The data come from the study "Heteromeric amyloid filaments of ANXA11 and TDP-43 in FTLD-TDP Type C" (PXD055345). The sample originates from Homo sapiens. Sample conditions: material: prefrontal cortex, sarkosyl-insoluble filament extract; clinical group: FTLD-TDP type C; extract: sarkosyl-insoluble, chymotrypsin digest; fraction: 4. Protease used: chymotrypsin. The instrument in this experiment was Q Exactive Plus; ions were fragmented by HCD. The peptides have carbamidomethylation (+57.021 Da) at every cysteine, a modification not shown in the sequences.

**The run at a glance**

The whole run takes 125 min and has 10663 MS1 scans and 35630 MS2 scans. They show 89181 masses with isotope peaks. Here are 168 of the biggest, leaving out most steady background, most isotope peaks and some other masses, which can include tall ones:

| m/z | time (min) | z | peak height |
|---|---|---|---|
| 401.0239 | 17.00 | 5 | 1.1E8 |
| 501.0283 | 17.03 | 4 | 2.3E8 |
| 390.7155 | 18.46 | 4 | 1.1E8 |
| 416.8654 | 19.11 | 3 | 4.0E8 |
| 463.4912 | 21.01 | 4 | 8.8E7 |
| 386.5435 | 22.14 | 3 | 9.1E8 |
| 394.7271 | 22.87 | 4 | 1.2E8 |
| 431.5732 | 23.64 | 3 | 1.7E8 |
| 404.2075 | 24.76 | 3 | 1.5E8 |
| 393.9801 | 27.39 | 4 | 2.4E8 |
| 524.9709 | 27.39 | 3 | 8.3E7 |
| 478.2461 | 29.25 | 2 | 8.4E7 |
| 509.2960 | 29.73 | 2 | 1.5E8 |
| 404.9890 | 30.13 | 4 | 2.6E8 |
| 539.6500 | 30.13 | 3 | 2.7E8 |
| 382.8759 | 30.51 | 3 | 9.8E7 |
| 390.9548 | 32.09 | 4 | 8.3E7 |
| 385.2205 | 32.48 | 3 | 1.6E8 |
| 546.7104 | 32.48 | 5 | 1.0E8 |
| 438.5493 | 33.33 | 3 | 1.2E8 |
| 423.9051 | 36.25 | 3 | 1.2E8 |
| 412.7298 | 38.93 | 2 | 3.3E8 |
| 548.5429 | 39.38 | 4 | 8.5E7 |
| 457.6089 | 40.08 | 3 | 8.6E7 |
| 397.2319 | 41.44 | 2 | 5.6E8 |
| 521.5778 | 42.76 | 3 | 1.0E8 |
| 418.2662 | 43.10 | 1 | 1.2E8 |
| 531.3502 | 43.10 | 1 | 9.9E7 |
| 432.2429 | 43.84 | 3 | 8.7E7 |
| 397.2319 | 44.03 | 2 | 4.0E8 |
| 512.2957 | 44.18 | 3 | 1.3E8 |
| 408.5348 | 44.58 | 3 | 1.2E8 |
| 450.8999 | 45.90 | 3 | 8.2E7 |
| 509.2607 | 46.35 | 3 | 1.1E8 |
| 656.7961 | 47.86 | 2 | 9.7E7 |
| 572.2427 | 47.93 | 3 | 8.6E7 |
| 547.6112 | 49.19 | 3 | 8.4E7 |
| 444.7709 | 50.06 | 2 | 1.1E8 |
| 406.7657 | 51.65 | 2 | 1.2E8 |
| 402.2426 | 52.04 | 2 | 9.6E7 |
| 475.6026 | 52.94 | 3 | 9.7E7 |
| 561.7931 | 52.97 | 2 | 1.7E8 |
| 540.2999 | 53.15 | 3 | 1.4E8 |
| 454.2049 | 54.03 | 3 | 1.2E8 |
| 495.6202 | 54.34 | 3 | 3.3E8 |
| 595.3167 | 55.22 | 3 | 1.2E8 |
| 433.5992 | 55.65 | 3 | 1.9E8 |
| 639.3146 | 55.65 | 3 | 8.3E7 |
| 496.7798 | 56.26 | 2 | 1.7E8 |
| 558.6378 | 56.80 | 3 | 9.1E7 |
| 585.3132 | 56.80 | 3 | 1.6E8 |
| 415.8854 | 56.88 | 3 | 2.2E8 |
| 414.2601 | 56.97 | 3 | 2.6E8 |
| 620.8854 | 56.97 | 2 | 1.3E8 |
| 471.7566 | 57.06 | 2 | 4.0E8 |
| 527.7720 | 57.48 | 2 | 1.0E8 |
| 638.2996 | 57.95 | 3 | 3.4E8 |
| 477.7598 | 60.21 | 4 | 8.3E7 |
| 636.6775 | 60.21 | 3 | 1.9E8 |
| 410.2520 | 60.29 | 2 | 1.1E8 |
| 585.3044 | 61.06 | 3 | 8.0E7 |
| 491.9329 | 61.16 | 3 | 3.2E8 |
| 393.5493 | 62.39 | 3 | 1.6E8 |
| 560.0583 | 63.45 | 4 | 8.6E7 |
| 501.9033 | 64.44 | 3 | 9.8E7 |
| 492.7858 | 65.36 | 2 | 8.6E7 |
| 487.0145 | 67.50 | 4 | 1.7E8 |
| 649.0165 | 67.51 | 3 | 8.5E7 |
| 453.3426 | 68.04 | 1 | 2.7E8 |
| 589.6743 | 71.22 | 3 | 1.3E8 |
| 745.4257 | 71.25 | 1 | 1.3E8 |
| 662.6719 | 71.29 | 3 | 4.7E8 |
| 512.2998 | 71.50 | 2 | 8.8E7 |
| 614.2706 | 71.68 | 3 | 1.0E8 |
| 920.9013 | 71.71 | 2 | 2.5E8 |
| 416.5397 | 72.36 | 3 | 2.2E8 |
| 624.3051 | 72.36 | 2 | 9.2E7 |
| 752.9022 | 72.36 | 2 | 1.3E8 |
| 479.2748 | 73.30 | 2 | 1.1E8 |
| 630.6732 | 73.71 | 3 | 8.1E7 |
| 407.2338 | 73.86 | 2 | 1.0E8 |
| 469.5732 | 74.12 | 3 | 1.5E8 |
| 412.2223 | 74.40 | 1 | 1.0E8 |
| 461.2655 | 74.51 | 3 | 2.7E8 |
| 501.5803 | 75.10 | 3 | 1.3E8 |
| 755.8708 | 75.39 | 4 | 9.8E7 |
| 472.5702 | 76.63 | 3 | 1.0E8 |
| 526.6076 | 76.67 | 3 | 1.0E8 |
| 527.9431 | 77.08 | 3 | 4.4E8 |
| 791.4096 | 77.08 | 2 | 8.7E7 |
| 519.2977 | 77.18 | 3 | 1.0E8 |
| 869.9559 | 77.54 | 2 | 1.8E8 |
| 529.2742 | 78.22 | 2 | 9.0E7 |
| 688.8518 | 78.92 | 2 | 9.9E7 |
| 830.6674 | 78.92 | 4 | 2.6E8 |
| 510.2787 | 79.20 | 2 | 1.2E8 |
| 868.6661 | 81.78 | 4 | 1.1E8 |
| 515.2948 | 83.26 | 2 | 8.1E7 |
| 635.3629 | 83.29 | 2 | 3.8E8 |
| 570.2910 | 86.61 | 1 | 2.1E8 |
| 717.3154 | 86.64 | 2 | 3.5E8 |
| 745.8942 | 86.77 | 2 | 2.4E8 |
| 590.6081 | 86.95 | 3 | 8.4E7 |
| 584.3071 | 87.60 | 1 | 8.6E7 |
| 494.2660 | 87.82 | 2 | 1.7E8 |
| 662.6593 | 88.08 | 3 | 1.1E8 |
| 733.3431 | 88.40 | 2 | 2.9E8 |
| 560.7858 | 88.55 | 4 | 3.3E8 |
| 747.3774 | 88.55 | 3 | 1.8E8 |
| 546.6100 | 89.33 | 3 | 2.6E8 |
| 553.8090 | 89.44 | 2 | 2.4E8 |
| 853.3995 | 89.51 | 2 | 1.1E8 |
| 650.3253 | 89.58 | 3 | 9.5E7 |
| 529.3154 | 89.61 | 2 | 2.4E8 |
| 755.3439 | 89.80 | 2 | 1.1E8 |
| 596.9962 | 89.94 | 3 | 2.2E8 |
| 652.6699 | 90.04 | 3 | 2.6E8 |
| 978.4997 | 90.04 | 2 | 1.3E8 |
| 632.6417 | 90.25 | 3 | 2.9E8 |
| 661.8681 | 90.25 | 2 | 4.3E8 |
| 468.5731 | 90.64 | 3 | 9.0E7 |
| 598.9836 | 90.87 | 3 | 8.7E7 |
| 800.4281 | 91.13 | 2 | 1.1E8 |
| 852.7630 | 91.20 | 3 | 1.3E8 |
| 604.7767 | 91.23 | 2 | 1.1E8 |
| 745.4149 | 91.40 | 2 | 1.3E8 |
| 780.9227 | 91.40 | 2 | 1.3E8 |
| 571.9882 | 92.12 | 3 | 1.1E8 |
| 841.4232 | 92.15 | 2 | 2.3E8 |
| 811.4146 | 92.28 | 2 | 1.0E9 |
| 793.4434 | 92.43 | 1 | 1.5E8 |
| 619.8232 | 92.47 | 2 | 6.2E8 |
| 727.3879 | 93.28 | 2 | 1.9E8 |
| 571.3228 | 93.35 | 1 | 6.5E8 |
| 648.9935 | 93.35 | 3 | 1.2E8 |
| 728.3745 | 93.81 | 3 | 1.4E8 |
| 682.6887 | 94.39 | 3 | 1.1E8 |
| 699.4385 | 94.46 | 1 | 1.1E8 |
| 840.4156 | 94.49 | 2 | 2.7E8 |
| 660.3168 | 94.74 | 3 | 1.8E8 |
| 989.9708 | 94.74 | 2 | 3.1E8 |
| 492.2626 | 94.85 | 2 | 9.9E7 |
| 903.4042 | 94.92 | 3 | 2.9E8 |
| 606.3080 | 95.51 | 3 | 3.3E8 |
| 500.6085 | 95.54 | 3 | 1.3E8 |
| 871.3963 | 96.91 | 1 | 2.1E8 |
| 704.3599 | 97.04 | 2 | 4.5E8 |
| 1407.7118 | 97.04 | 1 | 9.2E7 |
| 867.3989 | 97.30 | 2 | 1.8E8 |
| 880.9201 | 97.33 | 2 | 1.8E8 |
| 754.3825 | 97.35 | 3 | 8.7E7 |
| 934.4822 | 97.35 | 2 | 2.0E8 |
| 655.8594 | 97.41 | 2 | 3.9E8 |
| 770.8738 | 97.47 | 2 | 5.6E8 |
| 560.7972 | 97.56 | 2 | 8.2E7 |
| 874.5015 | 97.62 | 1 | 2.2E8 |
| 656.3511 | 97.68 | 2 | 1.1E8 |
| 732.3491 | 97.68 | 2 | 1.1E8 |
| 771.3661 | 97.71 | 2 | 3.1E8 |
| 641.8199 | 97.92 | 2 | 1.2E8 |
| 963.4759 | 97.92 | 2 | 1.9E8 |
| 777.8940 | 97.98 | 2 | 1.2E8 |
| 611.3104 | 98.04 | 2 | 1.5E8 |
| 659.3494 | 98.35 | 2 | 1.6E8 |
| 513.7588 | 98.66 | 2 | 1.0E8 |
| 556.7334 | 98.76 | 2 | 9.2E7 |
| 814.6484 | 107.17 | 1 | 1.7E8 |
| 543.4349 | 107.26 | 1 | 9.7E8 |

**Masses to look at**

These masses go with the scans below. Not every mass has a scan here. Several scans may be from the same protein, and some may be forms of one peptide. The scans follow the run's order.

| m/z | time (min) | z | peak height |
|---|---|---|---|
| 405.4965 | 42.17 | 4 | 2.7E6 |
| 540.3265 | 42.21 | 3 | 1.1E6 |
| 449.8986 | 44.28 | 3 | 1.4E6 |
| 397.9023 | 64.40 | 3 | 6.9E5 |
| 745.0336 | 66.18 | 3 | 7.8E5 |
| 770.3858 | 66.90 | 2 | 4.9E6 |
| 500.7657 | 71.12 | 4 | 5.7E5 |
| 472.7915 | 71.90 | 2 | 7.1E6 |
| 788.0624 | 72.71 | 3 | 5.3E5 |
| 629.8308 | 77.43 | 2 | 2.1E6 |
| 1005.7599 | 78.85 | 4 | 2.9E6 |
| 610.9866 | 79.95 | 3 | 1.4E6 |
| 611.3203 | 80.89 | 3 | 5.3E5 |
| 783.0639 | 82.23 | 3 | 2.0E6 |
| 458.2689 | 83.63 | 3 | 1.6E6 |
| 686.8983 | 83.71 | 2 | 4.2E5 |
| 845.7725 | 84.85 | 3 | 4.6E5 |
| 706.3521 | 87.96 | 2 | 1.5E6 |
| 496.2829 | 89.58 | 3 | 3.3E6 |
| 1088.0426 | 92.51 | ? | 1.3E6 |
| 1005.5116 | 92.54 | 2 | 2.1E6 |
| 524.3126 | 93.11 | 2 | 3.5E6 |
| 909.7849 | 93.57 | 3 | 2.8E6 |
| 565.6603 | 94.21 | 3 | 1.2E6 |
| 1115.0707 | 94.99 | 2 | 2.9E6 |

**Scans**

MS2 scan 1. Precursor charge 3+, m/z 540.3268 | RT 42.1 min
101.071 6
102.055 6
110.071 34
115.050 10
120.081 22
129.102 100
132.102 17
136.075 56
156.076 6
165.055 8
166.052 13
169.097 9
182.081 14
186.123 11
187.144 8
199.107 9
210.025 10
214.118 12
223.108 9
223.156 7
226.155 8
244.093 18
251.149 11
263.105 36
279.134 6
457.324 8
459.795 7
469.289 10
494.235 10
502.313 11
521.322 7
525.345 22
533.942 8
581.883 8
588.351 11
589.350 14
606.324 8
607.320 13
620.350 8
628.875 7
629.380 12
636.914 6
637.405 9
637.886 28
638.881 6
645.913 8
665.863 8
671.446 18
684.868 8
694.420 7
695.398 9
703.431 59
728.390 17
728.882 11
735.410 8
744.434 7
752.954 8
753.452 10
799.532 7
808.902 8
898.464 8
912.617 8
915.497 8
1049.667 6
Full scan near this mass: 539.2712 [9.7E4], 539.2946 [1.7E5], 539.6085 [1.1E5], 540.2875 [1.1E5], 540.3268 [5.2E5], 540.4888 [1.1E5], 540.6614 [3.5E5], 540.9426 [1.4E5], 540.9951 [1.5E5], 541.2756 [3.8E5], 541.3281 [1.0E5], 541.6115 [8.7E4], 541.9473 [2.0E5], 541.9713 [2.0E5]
Possible identities:
  GGVDQIHIKPKSKVL (99%)
Explained peaks:
* 132.102 = y1
* 671.446 = y6
* 799.532 = y7
* 912.617 = y8
* 1049.667 = y9
* 525.345 = y9(2+)
* 581.883 = y10(2+)
* 645.913 = y11(2+)
* 703.431 = y12(2+)
* 469.289 = y12(3+)
* 752.954 = y13(2+)
* 502.313 = y13(3+)
* 115.050 = b2
* 214.118 = b3
* 744.434 = b14(2+)
* 636.914 = y11-18(2+)
* 637.405 = y11-17(2+)
* 694.420 = y12-18(2+)
* 186.123 = a3
* 494.235 = internal DQIH
* 101.071 = Q immonium
* 110.071 = H immonium
* 753.452 = y13(2+) M+1

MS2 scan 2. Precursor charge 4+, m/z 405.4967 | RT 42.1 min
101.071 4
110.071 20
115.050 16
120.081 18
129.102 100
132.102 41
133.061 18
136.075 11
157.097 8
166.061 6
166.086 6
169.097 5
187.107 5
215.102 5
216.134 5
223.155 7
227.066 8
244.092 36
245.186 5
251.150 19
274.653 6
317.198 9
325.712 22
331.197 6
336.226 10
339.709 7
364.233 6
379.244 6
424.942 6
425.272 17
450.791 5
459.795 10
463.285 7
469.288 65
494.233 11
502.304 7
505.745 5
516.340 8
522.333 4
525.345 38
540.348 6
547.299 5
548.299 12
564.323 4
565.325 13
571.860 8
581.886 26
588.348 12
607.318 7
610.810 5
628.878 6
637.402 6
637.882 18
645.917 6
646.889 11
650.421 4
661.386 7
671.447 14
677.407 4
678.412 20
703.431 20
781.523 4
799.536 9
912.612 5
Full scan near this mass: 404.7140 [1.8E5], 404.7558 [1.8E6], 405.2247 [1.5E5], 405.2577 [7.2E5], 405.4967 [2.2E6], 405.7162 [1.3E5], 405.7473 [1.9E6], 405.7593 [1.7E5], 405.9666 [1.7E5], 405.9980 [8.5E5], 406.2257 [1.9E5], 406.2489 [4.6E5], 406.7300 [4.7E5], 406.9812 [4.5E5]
The same neutral mass as scan 1, in a different charge state and at about the same time. The peaks in common include that scan's y1, y6, y7, y9(2+), y10(2+), y11(2+), y12(2+) and y12(3+).
Possible identities:
  GGVDQIHIKPKSKVL (99%)
Explained peaks:
* 132.102 = y1
* 671.447 = y6
* 336.226 = y6(2+)
* 799.536 = y7
* 525.345 = y9(2+)
* 581.886 = y10(2+)
* 645.917 = y11(2+)
* 703.431 = y12(2+)
* 469.288 = y12(3+)
* 115.050 = b2
* 781.523 = y7-18
* 516.340 = y9-18(2+)
* 637.402 = y11-17(2+)
* 364.233 = internal IHI
* 379.244 = internal HIK
* 494.233 = internal DQIH
* 540.348 = internal PKSKV
* 101.071 = Q immonium
* 110.071 = H immonium

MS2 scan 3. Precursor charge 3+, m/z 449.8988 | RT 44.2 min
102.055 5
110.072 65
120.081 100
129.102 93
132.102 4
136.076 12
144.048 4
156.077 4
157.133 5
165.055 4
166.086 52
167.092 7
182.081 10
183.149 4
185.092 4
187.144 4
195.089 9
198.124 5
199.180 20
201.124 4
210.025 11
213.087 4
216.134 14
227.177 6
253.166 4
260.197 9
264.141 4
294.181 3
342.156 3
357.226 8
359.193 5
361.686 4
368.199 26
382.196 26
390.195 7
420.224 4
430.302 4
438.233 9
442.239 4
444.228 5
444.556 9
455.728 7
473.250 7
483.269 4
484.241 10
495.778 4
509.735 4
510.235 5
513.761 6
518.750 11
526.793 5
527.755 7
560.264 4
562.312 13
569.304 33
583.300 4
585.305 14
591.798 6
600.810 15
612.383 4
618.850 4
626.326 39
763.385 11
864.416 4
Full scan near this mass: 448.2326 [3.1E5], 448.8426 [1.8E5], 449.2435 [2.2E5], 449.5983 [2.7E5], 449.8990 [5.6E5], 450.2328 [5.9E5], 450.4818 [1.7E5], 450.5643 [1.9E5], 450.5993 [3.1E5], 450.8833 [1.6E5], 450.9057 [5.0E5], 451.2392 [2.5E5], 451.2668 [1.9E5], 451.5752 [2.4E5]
Possible identities:
  RLSPDGHFGSKF (99%)
Explained peaks:
* 166.086 = y1
* 294.181 = y2
* 438.233 = y4
* 585.305 = y5
* 361.686 = y6(2+)
* 390.195 = y7(2+)
* 357.226 = b3
* 569.304 = b5
* 626.326 = b6
* 763.385 = b7
* 382.196 = b7(2+)
* 455.728 = b8(2+)
* 484.241 = b9(2+)
* 527.755 = b10(2+)
* 591.798 = b11(2+)
* 420.224 = y4-18
* 253.166 = b2-17
* 518.750 = b10-18(2+)
* 444.228 = p-17(3+)
* 167.092 = internal GH-28
* 185.092 = internal SP
* 195.089 = internal GH
* 198.124 = internal SK-18
* 201.124 = internal LS
* 213.087 = internal PD
* 216.134 = internal SK
* 342.156 = internal GHF
* 110.072 = H immonium
* 120.081 = F immonium

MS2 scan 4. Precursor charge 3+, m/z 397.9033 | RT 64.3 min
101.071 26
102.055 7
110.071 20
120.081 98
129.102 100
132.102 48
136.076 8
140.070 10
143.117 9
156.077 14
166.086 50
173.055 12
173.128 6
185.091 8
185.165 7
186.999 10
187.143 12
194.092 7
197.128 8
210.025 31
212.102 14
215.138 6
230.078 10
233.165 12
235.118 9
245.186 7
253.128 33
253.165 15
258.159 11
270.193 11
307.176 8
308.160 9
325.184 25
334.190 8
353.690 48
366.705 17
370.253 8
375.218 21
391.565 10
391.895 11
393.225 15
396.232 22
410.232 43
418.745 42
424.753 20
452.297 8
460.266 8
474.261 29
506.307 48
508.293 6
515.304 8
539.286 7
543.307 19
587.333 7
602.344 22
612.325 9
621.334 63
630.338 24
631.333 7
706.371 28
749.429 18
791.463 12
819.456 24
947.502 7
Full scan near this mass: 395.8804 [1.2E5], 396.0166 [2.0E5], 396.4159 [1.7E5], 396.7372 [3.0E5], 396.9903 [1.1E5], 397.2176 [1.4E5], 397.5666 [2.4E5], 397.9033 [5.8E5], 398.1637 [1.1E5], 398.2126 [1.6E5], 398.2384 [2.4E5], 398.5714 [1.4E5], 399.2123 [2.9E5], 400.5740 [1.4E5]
Possible identities:
  HRVGQAGLQLL (99%)
Explained peaks:
* 132.102 = y1
* 245.186 = y2
* 706.371 = b7
* 353.690 = b7(2+)
* 819.456 = b8
* 410.232 = b8(2+)
* 474.261 = b9(2+)
* 791.463 = a8
* 391.895 = p-18(3+)
* 101.071 = Q immonium
* 110.071 = H immonium

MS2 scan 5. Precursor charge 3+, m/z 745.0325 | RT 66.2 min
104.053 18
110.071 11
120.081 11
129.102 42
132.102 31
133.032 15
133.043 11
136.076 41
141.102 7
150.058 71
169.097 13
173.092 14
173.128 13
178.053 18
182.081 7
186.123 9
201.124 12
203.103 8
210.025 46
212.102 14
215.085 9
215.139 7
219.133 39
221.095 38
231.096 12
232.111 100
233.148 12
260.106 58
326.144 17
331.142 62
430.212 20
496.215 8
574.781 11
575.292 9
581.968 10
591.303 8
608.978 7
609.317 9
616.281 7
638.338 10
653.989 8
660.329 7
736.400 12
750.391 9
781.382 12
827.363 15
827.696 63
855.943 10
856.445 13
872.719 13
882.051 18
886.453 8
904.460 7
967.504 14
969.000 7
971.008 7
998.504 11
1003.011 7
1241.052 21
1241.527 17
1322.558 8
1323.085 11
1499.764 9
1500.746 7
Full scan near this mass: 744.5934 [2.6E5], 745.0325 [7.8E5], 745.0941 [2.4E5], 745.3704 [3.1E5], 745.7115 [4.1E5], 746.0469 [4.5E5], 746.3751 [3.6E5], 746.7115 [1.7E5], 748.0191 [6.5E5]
Possible identities:
  CVAVADAKKSLELNPNNSTAM (90%)
Explained peaks:
* 150.058 = y1
* 221.095 = y2
* 260.106 = b2
* 331.142 = b3
* 430.212 = b4
* 750.391 = b14(2+)
* 855.943 = b16(2+)
* 904.460 = b17-17(2+)
* 133.043 = a1
* 232.111 = a2
* 326.144 = internal NPN
* 104.053 = M immonium
* 856.445 = b16(2+) M+1

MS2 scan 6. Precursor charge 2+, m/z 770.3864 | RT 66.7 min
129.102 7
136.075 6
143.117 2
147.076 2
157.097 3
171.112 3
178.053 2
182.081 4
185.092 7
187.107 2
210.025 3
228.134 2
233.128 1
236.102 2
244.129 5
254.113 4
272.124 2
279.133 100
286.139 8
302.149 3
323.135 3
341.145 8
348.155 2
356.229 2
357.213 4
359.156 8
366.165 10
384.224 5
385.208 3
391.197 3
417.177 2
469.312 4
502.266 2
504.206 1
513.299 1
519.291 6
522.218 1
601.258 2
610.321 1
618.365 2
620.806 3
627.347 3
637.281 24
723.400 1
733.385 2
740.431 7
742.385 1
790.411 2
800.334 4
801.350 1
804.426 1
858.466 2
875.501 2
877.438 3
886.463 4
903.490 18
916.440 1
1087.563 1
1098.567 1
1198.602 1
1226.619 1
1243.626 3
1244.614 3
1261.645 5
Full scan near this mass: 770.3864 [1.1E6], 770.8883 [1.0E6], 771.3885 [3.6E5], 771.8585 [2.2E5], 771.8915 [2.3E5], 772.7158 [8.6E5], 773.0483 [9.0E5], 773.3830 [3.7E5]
Possible identities:
  VADVKNLYPSSSPY (99%)
Explained peaks:
* 182.081 = y1
* 279.133 = y2
* 366.165 = y3
* 637.281 = y6
* 171.112 = b2
* 286.139 = b3
* 385.208 = b4
* 513.299 = b5
* 627.347 = b6
* 740.431 = b7
* 903.490 = b8
* 1261.645 = b12
* 348.155 = y3-18
* 522.218 = y5-18
* 610.321 = b6-17
* 723.400 = b7-17
* 886.463 = b8-17
* 1243.626 = b12-18
* 1244.614 = b12-17
* 143.117 = a2
* 357.213 = a4
* 875.501 = a8
* 157.097 = internal PS-28
* 185.092 = internal PS
* 228.134 = internal NL
* 254.113 = internal PSS-18
* 272.124 = internal PSS
* 356.229 = internal KNL
* 359.156 = internal PSSS
* 391.197 = internal NLY
* 519.291 = internal KNLY
* 136.075 = Y immonium

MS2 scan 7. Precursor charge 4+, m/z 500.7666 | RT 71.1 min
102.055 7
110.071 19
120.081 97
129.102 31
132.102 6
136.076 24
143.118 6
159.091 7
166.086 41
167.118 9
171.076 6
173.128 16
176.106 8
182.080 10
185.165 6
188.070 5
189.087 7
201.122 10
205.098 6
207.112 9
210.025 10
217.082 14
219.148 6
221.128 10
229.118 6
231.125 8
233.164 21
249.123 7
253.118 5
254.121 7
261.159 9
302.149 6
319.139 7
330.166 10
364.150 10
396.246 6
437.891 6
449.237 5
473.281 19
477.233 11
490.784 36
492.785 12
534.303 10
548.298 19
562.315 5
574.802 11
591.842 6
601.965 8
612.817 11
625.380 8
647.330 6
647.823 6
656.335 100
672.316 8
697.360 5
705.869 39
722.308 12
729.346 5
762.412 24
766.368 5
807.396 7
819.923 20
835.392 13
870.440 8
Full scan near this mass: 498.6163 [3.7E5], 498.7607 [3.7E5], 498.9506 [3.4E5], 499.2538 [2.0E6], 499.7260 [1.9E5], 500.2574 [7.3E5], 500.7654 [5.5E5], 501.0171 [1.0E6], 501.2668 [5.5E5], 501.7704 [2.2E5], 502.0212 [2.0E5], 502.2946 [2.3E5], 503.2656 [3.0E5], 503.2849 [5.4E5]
Possible identities:
  IFTDLVSEDTRKGTVRY (99%)
Explained peaks:
* 182.080 = y1
* 490.784 = y8(2+)
* 548.298 = y9(2+)
* 612.817 = y10(2+)
* 656.335 = y11(2+)
* 437.891 = y11(3+)
* 705.869 = y12(2+)
* 762.412 = y13(2+)
* 819.923 = y14(2+)
* 870.440 = y15(2+)
* 261.159 = b2
* 477.233 = b4
* 647.330 = y11-18(2+)
* 647.823 = y11-17(2+)
* 697.360 = y12-17(2+)
* 233.164 = a2
* 449.237 = a4
* 173.128 = internal TV-28
* 189.087 = internal TD-28
* 201.122 = internal TV
* 217.082 = internal TD
* 221.128 = internal FT-28
* 229.118 = internal DL
* 249.123 = internal FT
* 330.166 = internal TDL
* 364.150 = internal FTD
* 102.055 = E immonium
* 120.081 = F immonium
* 136.076 = Y immonium

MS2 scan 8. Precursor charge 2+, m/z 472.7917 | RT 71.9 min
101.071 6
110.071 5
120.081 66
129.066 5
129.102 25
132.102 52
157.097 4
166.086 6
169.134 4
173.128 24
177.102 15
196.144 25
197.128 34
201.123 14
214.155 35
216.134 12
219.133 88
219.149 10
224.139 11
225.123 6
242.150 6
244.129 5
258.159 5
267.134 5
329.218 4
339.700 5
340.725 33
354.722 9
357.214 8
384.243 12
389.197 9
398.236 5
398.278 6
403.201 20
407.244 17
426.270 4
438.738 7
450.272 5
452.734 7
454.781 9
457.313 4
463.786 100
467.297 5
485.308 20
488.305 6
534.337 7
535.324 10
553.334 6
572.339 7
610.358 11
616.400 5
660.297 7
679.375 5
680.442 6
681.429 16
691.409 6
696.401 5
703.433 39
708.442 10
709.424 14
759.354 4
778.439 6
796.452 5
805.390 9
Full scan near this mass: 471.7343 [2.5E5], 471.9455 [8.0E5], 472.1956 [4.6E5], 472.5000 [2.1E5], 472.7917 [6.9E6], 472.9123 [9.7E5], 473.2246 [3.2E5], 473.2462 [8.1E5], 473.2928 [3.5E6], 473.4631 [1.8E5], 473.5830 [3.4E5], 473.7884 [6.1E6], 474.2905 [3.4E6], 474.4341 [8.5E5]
Possible identities:
  QLSKLGVSL (99%)
Explained peaks:
* 132.102 = y1
* 219.133 = y2
* 488.305 = y5
* 616.400 = y6
* 703.433 = y7
* 242.150 = b2
* 407.244 = b8(2+)
* 201.123 = y2-18
* 357.214 = y4-18
* 224.139 = b2-18
* 225.123 = b2-17
* 553.334 = b5-17
* 610.358 = b6-17
* 708.442 = b7-18
* 709.424 = b7-17
* 354.722 = b7-18(2+)
* 796.452 = b8-17
* 398.236 = b8-18(2+)
* 101.071 = a1
* 214.155 = a2
* 463.786 = p-18(2+)
* 129.102 = internal GV-28
* 157.097 = internal GV
* 216.134 = internal SK
* 244.129 = internal GVS
* 329.218 = internal LSK
* 398.278 = internal KLGV

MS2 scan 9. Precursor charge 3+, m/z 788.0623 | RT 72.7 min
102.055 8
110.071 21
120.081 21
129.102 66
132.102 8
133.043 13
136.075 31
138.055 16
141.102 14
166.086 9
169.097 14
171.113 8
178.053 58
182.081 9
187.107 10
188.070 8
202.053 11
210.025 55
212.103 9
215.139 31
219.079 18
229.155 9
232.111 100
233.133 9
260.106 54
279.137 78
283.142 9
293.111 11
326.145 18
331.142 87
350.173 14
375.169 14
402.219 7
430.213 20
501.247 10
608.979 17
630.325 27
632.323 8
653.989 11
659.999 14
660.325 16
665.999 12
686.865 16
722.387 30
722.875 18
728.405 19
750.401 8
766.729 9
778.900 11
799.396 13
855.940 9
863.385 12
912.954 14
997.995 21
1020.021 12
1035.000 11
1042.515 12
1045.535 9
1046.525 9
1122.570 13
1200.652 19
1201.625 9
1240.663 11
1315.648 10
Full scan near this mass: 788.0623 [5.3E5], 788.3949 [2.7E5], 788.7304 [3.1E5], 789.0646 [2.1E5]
Compared with scan 5, the neutral mass is about 129.09 Da heavier. The peaks in common include that scan's b2, b3, b4, b14(2+) and b16(2+).
Possible identities:
  CVAVADAKKSLELNPNNSTAM[Oxidation]L (90%)
Explained peaks:
* 132.102 = y1
* 279.137 = y2
* 350.173 = y3
* 863.385 = y8
* 260.106 = b2
* 331.142 = b3
* 430.213 = b4
* 501.247 = b5
* 750.401 = b14(2+)
* 855.940 = b16(2+)
* 912.954 = b17(2+)
* 1042.515 = b20(2+)
* 215.139 = y2-64
* 799.396 = y8-64
* 997.995 = b19-18(2+)
* 133.043 = a1
* 232.111 = a2
* 402.219 = a4
* 766.729 = p-64(3+)
* 326.145 = internal NPN
* 102.055 = E immonium

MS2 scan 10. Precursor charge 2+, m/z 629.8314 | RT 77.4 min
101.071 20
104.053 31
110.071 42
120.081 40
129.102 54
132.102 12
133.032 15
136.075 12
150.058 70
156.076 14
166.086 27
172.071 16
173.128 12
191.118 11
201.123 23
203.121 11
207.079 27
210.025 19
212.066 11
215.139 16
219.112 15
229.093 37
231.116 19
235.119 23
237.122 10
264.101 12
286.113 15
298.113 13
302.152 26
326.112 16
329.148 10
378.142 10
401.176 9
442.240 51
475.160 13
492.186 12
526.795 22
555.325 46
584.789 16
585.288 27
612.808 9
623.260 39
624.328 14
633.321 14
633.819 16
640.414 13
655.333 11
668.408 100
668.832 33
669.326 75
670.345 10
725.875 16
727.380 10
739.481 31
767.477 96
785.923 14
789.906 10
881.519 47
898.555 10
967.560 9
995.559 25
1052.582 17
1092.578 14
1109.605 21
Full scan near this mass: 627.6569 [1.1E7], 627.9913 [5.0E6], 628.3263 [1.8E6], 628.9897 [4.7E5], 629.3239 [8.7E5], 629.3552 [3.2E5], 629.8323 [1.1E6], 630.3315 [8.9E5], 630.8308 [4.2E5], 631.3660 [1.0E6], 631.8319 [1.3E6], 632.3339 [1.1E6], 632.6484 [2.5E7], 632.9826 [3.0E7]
Possible identities:
  GRIDILVNNGGM (99%)
Explained peaks:
* 150.058 = y1
* 207.079 = y2
* 264.101 = y3
* 378.142 = y4
* 492.186 = y5
* 442.240 = b4
* 555.325 = b5
* 668.408 = b6
* 767.477 = b7
* 881.519 = b8
* 995.559 = b9
* 1052.582 = b10
* 526.795 = b10(2+)
* 1109.605 = b11
* 475.160 = y5-17
* 1092.578 = b11-17
* 640.414 = a6
* 739.481 = a7
* 967.560 = a9
* 229.093 = internal NGG
* 286.113 = internal NNG
* 104.053 = M immonium

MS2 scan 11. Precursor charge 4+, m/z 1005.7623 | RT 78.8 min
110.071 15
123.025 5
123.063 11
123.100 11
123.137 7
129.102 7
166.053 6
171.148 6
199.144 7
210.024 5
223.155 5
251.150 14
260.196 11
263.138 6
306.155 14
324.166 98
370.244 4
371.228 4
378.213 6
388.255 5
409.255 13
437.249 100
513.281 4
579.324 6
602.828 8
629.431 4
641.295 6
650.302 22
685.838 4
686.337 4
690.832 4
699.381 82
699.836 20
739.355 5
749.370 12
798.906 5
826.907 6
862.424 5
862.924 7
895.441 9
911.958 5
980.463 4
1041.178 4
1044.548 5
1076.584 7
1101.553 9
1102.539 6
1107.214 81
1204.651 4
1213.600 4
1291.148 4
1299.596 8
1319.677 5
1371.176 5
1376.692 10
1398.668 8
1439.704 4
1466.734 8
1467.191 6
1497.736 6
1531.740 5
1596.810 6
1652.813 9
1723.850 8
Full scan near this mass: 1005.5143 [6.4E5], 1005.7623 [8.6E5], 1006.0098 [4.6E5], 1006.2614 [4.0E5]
Possible identities:
  VVTAAHCGVTTSDVVVAGEFDQGLETEDTQVLKIGKVF (90%)
Explained peaks:
* 199.144 = b2
* 371.228 = b4
* 579.324 = b6
* 739.355 = b7
* 895.441 = b9
* 1299.596 = b13
* 650.302 = b13(2+)
* 1398.668 = b14
* 699.836 = b14(2+)
* 1497.736 = b15
* 749.370 = b15(2+)
* 1596.810 = b16
* 798.906 = b16(2+)
* 862.924 = b18(2+)
* 641.295 = b13-18(2+)
* 690.832 = b14-18(2+)
* 171.148 = a2
* 110.071 = H immonium

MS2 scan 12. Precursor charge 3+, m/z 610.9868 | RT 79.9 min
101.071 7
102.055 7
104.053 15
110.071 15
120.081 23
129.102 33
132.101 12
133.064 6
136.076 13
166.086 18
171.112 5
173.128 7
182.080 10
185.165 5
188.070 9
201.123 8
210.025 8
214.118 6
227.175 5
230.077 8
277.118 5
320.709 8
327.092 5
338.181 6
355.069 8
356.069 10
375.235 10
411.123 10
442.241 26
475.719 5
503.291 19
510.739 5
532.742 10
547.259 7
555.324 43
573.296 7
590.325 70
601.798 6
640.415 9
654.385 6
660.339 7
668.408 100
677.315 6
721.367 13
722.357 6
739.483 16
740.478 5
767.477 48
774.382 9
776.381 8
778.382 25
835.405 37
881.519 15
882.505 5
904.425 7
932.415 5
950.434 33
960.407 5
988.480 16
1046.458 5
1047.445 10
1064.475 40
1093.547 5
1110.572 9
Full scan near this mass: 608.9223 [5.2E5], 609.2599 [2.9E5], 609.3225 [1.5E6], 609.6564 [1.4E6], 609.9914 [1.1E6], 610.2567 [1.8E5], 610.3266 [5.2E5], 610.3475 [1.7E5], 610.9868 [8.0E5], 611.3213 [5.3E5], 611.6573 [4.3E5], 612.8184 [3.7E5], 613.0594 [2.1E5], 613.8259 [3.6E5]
Relative to scan 10, this peptide measures about 572.29 Da heavier. Shared peaks include scan 10's b4, b5, b6, b7 and b8. Shifted by that mass: scan 10's y4 to 950.434 (y9 here), y5 to 1064.475 (y10 here).
Possible identities:
  GRIDILVNN[Deamidated]GGMSQRSL (99%)
Explained peaks:
* 132.101 = y1
* 375.235 = y3
* 503.291 = y4
* 590.325 = y5
* 721.367 = y6
* 778.382 = y7
* 835.405 = y8
* 950.434 = y9
* 475.719 = y9(2+)
* 1064.475 = y10
* 532.742 = y10(2+)
* 442.241 = b4
* 555.324 = b5
* 668.408 = b6
* 767.477 = b7
* 881.519 = b8
* 201.123 = y2-18
* 573.296 = y5-17
* 932.415 = y9-18
* 1046.458 = y10-18
* 1047.445 = y10-17
* 640.415 = a6
* 739.483 = a7
* 214.118 = internal VN
* 227.175 = internal IL
* 230.077 = internal NN[Deamidated]
* 101.071 = Q immonium
* 104.053 = M immonium

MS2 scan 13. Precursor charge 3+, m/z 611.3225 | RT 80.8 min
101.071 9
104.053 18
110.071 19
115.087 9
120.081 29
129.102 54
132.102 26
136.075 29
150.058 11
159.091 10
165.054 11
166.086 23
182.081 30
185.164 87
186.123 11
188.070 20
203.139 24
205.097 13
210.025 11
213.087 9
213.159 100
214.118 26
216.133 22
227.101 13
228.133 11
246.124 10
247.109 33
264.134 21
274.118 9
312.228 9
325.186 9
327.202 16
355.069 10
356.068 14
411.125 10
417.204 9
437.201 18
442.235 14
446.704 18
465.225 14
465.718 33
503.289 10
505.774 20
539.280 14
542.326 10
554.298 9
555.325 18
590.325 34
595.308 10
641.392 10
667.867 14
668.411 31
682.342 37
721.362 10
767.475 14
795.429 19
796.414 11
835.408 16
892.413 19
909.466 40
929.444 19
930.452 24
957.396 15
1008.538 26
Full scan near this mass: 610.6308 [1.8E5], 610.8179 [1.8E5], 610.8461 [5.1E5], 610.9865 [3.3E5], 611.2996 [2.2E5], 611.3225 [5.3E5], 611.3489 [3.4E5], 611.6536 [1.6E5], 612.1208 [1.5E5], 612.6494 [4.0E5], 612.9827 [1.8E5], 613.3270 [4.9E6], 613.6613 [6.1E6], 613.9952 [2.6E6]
Possible identities:
  GRIDILVNN[Deamidated]GGMSQRSL isolated at M+1 (80%)
  GRIDILVN[Deamidated]NGGMSQRSL isolated at M+1 (5%)
Explained peaks (best match):
* 132.102 = y1
* 503.289 = y4
* 590.325 = y5
* 721.362 = y6
* 835.408 = y8
* 442.235 = b4
* 555.325 = b5
* 668.411 = b6
* 767.475 = b7
* 101.071 = Q immonium
* 104.053 = M immonium

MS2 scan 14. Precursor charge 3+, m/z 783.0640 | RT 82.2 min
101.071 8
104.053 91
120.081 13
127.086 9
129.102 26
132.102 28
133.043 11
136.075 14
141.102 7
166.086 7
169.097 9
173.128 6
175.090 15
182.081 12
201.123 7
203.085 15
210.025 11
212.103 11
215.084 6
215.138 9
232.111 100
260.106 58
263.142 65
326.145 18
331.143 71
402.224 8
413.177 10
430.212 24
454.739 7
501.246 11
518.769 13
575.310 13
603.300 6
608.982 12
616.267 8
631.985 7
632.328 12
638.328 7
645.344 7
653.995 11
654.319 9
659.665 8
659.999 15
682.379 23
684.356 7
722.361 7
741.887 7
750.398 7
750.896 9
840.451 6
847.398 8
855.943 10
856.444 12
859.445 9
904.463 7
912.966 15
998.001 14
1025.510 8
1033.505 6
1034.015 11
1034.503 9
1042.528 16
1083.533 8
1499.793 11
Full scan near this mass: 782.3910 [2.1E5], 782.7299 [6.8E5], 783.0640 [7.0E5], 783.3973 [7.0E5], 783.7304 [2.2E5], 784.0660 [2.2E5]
Possible identities:
  CVAVADAKKSLELNPNNSTAML isolated at M+1 (90%)
Explained peaks:
* 132.102 = y1
* 263.142 = y2
* 847.398 = y8
* 260.106 = b2
* 331.143 = b3
* 430.212 = b4
* 501.246 = b5
* 1499.793 = b14
* 750.398 = b14(2+)
* 855.943 = b16(2+)
* 912.966 = b17(2+)
* 1042.528 = b20(2+)
* 741.887 = b14-17(2+)
* 998.001 = b19-18(2+)
* 1034.015 = b20-17(2+)
* 133.043 = a1
* 232.111 = a2
* 173.128 = internal SL-28
* 175.090 = internal AM-28
* 201.123 = internal SL
* 203.085 = internal AM
* 212.103 = internal NP
* 326.145 = internal NPN
* 413.177 = internal PNNS
* 104.053 = M immonium
* 750.896 = b14(2+) M+1
* 856.444 = b16(2+) M+1

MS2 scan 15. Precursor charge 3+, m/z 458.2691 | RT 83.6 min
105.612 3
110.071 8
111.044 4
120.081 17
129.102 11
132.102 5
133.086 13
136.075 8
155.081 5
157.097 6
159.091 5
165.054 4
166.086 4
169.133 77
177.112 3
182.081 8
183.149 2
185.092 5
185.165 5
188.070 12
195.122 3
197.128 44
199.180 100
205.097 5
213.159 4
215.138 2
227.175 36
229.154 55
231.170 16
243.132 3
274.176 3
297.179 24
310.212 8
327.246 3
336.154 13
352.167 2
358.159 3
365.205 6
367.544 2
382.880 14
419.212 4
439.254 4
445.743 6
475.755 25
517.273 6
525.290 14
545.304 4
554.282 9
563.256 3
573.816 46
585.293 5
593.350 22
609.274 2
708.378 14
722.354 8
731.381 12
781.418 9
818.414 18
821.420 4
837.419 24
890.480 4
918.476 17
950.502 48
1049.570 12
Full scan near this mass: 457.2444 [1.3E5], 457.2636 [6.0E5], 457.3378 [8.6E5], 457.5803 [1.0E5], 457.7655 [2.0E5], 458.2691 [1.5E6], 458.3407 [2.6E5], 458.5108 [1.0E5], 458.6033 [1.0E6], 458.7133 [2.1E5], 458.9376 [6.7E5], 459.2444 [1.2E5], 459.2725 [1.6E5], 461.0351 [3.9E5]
Possible identities:
  IIPVLEDARHPL (99%)
Explained peaks:
* 132.102 = y1
* 229.154 = y2
* 593.350 = y5
* 297.179 = y5(2+)
* 708.378 = y6
* 837.419 = y7
* 419.212 = y7(2+)
* 950.502 = y8
* 475.755 = y8(2+)
* 1049.570 = y9
* 525.290 = y9(2+)
* 573.816 = y10(2+)
* 382.880 = y10(3+)
* 227.175 = b2
* 199.180 = a2
* 169.133 = internal PV-28
* 185.165 = internal VL-28
* 197.128 = internal PV
* 213.159 = internal VL
* 215.138 = internal LE-28
* 243.132 = internal LE
* 310.212 = internal IPV
* 358.159 = internal LED
* 365.205 = internal ARH
* 439.254 = internal PVLE
* 554.282 = internal PVLED
* 110.071 = H immonium

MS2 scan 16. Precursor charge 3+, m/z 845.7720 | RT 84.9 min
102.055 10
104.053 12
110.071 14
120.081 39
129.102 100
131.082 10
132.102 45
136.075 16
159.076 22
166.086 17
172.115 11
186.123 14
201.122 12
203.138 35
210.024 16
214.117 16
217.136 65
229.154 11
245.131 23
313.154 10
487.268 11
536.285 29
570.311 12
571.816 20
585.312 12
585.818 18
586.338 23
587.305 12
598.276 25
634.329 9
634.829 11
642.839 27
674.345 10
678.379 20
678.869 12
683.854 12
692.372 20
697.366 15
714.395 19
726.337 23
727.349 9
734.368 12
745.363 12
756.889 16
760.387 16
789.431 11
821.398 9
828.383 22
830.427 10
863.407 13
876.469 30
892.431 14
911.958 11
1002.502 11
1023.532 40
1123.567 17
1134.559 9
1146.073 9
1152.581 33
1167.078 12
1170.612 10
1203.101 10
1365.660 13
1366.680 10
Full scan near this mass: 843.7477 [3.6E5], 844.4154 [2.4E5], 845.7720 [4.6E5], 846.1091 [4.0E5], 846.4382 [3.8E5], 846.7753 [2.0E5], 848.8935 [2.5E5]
Possible identities:
  MIKNVQKNDVNVEFSEKELSAL (99%)
Explained peaks:
* 132.102 = y1
* 203.138 = y2
* 789.431 = y7
* 876.469 = y8
* 1023.532 = y9
* 1152.581 = y10
* 245.131 = b2
* 487.268 = b4
* 586.338 = b5
* 714.395 = b6
* 536.285 = b9(2+)
* 1170.612 = b10
* 585.818 = b10(2+)
* 642.839 = b11(2+)
* 692.372 = b12(2+)
* 756.889 = b13(2+)
* 830.427 = b14(2+)
* 1002.502 = b17(2+)
* 1123.567 = b19(2+)
* 1167.078 = b20(2+)
* 1134.559 = y10-18
* 674.345 = y12-18(2+)
* 697.366 = b6-17
* 634.329 = b11-17(2+)
* 683.854 = b12-17(2+)
* 217.136 = a2
* 131.082 = internal SA-28
* 159.076 = internal SA
* 186.123 = internal NV-28
* 201.122 = internal LS
* 214.117 = internal NV
* 102.055 = E immonium
* 104.053 = M immonium
* 120.081 = F immonium
* 634.829 = b11-17(2+) M+1

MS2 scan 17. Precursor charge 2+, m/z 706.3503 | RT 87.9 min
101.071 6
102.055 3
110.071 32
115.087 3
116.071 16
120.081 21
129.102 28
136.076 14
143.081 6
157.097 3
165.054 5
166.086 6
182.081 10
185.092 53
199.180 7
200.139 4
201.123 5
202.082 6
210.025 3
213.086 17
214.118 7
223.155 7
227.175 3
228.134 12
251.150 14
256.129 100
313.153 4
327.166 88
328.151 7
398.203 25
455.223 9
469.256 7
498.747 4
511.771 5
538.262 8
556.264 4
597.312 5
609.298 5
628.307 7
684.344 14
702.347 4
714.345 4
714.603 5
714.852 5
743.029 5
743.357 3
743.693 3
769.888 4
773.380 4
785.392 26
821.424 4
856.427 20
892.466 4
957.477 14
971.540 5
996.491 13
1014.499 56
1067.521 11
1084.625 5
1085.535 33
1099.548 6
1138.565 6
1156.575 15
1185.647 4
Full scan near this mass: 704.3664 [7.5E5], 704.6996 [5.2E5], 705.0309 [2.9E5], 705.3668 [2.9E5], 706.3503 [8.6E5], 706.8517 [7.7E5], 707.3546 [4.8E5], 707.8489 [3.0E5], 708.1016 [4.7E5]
Possible identities:
  [Acetyl]-AAAAAGTATSQRFF (99%)
Explained peaks:
* 166.086 = y1
* 313.153 = y2
* 469.256 = y3
* 597.312 = y4
* 684.344 = y5
* 785.392 = y6
* 856.427 = y7
* 957.477 = y8
* 1014.499 = y9
* 1085.535 = y10
* 1156.575 = y11
* 185.092 = b2
* 256.129 = b3
* 327.166 = b4
* 398.203 = b5
* 455.223 = b6
* 1099.548 = b12
* 996.491 = y9-18
* 498.747 = y9-18(2+)
* 1067.521 = y10-18
* 1138.565 = y11-18
* 538.262 = b7-18
* 609.298 = b8-18
* 157.097 = a2
* 228.134 = a3
* 115.087 = internal AA-28
* 143.081 = internal AA
* 214.118 = internal AAA
* 101.071 = Q immonium
* 120.081 = F immonium

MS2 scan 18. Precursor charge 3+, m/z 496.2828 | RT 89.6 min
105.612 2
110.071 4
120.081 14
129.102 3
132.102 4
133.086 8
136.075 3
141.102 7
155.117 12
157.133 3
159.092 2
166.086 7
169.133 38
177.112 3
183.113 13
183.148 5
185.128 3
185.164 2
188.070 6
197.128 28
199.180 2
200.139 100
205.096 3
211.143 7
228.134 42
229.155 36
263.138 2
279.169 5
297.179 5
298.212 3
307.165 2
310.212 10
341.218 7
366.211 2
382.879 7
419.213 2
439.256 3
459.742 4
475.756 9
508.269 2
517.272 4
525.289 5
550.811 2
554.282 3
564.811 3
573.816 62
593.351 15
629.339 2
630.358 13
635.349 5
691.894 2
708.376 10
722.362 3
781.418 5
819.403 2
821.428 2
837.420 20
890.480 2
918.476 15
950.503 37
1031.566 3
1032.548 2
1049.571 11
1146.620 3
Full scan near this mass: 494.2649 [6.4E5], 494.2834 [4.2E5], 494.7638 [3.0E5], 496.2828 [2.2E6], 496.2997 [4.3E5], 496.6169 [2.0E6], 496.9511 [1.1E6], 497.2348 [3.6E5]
Relative to scan 15, the neutral mass is about 114.04 Da heavier. Recurring here: that scan's y7, y7(2+), y8, y8(2+), y9, y9(2+), y10(2+) and y10(3+). Shifted by that mass: that scan's b2 to 341.218 (b3 here).
Possible identities:
  NIIPVLEDARHPL (99%)
Explained peaks:
* 132.102 = y1
* 229.155 = y2
* 366.211 = y3
* 593.351 = y5
* 297.179 = y5(2+)
* 708.376 = y6
* 837.420 = y7
* 419.213 = y7(2+)
* 950.503 = y8
* 475.756 = y8(2+)
* 1049.571 = y9
* 525.289 = y9(2+)
* 1146.620 = y10
* 573.816 = y10(2+)
* 382.879 = y10(3+)
* 630.358 = y11(2+)
* 228.134 = b2
* 341.218 = b3
* 211.143 = y2-18
* 819.403 = y7-18
* 1031.566 = y9-18
* 1032.548 = y9-17
* 564.811 = y10-18(2+)
* 200.139 = a2
* 169.133 = internal PV-28
* 197.128 = internal PV
* 310.212 = internal IPV
* 439.256 = internal PVLE
* 554.282 = internal PVLED
* 110.071 = H immonium

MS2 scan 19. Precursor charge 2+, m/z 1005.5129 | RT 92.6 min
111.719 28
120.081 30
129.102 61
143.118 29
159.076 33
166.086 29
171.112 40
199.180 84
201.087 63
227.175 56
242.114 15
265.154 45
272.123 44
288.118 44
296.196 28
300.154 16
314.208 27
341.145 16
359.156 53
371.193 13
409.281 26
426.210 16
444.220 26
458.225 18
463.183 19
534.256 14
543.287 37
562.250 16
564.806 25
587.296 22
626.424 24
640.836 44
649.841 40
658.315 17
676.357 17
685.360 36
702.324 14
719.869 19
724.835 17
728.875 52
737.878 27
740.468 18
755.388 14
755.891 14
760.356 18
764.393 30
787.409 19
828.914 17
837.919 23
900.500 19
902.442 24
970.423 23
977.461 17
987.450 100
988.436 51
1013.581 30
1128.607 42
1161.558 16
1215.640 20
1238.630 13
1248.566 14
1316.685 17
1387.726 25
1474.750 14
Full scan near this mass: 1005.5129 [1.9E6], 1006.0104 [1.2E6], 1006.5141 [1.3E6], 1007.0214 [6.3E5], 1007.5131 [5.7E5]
Possible identities:
  LISIKANCIDSTASAEAVF (99%)
Explained peaks:
* 166.086 = y1
* 265.154 = y2
* 227.175 = b2
* 314.208 = b3
* 626.424 = b6
* 740.468 = b7
* 900.500 = b8
* 1013.581 = b9
* 1128.607 = b10
* 564.806 = b10(2+)
* 1215.640 = b11
* 1316.685 = b12
* 1387.726 = b13
* 1474.750 = b14
* 737.878 = b14(2+)
* 837.919 = b16(2+)
* 296.196 = b3-18
* 409.281 = b4-18
* 649.841 = b12-18(2+)
* 685.360 = b13-18(2+)
* 728.875 = b14-18(2+)
* 764.393 = b15-18(2+)
* 828.914 = b16-18(2+)
* 199.180 = a2
* 143.118 = internal AV-28
* 159.076 = internal AS
* 171.112 = internal AV
* 201.087 = internal AE
* 272.123 = internal AEA
* 288.118 = internal SAE
* 300.154 = internal EAV
* 359.156 = internal ASAE
* 371.193 = internal AEAV
* 120.081 = F immonium

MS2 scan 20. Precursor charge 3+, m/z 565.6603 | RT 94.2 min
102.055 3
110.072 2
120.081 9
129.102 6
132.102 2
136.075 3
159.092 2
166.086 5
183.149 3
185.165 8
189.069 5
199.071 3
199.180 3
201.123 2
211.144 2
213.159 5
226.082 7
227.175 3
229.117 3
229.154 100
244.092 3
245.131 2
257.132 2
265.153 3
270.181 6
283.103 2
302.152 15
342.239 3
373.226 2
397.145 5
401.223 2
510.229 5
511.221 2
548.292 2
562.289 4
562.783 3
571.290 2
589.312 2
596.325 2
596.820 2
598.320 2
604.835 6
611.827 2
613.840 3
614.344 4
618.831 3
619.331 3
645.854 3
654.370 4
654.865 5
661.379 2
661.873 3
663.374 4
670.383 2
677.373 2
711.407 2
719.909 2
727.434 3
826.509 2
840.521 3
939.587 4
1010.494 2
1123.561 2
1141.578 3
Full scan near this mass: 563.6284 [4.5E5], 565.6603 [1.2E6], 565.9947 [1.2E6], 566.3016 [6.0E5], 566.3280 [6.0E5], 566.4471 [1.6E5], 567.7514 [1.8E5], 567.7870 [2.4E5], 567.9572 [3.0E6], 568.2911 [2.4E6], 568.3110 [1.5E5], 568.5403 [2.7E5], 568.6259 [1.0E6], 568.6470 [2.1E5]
Possible identities:
  ENGNLKEKDILVLPL (90%)
Explained peaks:
* 132.102 = y1
* 229.154 = y2
* 342.239 = y3
* 244.092 = b2
* 1141.578 = b10
* 571.290 = b10(2+)
* 677.373 = b12(2+)
* 211.144 = y2-18
* 226.082 = b2-18
* 283.103 = b3-18
* 397.145 = b4-18
* 510.229 = b5-18
* 511.221 = b5-17
* 1010.494 = b9-18
* 1123.561 = b10-18
* 562.289 = b10-18(2+)
* 562.783 = b10-17(2+)
* 618.831 = b11-18(2+)
* 619.331 = b11-17(2+)
* 102.055 = a1
* 185.165 = internal LV-28
* 199.180 = internal IL-28
* 201.123 = internal DI-28
* 213.159 = internal LV
* 227.175 = internal IL
* 229.117 = internal DI

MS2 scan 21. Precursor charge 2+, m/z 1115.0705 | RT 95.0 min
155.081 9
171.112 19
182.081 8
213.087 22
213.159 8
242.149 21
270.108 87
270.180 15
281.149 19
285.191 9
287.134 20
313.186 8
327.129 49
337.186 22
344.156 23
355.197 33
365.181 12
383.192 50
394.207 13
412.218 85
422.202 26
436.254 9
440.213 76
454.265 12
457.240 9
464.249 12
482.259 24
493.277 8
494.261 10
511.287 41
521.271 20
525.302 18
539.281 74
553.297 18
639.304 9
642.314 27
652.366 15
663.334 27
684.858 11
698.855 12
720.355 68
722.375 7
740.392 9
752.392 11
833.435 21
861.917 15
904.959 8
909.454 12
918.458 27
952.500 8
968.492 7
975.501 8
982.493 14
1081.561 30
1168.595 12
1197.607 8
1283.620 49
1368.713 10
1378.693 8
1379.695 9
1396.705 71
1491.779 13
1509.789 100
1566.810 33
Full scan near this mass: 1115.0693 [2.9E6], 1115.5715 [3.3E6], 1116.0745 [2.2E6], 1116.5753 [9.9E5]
Possible identities:
  LGAASGTTVSHVSDIIGPDGLVY (99%)
Explained peaks:
* 182.081 = y1
* 281.149 = y2
* 663.334 = y6
* 720.355 = y7
* 833.435 = y8
* 171.112 = b2
* 242.149 = b3
* 313.186 = b4
* 457.240 = b6
* 982.493 = b11
* 1081.561 = b12
* 1168.595 = b13
* 1283.620 = b14
* 642.314 = b14(2+)
* 1396.705 = b15
* 698.855 = b15(2+)
* 1509.789 = b16
* 1566.810 = b17
* 918.458 = b20(2+)
* 740.392 = b9-18
* 1378.693 = b15-18
* 1491.779 = b16-18
* 909.454 = b20-18(2+)
* 285.191 = a4
* 1368.713 = a15
* 270.108 = internal GPD
* 270.180 = internal GLV
* 287.134 = internal GAAS
* 327.129 = internal GPDG
* 383.192 = internal IGPD
* 482.259 = internal PDGLV
* 1379.695 = b15-18 M+1

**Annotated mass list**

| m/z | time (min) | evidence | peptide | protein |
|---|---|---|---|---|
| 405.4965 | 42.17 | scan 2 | GGVDQIHIKPKSKVL | FBLL1 |
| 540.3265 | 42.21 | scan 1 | GGVDQIHIKPKSKVL | FBLL1 |
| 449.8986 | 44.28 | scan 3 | RLSPDGHFGSKF | NPLOC4 |
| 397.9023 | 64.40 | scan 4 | HRVGQAGLQLL | SUGT1 |
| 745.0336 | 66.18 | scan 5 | CVAVADAKKSLELNPNNSTAM | SUGT1 |
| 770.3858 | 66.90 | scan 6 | VADVKNLYPSSSPY | SUGT1 |
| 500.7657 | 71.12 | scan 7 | IFTDLVSEDTRKGTVRY | NPLOC4 |
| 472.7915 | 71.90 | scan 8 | QLSKLGVSL | DHRS7 |
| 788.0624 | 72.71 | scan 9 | CVAVADAKKSLELNPNNSTAM[Oxidation]L | SUGT1 |
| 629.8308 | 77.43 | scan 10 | GRIDILVNNGGM | DHRS7 |
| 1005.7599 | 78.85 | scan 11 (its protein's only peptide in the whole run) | VVTAAHCGVTTSDVVVAGEFDQGLETEDTQVLKIGKVF | Chymotrypsinogen B (P00767) of Bos taurus, a contaminant (rests on one peptide) |
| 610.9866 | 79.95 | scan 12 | GRIDILVNN[Deamidated]GGMSQRSL | DHRS7 |
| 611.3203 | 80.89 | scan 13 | GRIDILVNN[Deamidated]GGMSQRSL isolated at M+1 (uncertain) | DHRS7 |
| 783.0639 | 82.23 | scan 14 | CVAVADAKKSLELNPNNSTAML isolated at M+1 | SUGT1 |
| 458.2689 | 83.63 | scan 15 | IIPVLEDARHPL | FBLL1 |
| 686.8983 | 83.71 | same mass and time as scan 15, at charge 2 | IIPVLEDARHPL | FBLL1 |
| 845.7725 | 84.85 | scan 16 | MIKNVQKNDVNVEFSEKELSAL | SUGT1 |
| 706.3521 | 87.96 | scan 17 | [Acetyl]-AAAAAGTATSQRFF | SUGT1 |
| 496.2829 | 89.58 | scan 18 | NIIPVLEDARHPL | FBLL1 |
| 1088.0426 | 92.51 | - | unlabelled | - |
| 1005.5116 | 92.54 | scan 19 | LISIKANCIDSTASAEAVF | FBLL1 |
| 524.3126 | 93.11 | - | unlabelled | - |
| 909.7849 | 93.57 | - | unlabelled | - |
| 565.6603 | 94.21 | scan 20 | ENGNLKEKDILVLPL | DHRS7 |
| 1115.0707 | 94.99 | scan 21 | LGAASGTTVSHVSDIIGPDGLVY | FBLL1 |

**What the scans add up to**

- Scans 1, 2, 15, 18, 19 and 21: 5 peptides of RNA 2'-O-methyltransferase FBLL1 (FBLL1, A6NHQ2). These scans cover residues 162-176, 178-200, 221-233 and 273-291 of its 334 residues.
- Scans 3 and 7: 2 peptides of Nuclear protein localization protein 4 homolog (NPLOC4, Q8TAT6). These scans cover residues 311-327 and 356-367 of its 608 residues.
- Scans 4, 5, 6, 9, 14, 16 and 17: 6 peptides of Protein SGT1 homolog (SUGT1, Q9Y2Z0). These scans cover residues 2-15, 62-83, 115-125, 188-209 and 270-283 of its 365 residues.
- Scans 8, 10, 12, 13 and 20: 4 peptides of Dehydrogenase/reductase SDR family member 7 (DHRS7, Q9Y394). These scans cover residues 69-77, 96-110 and 130-146 of its 339 residues.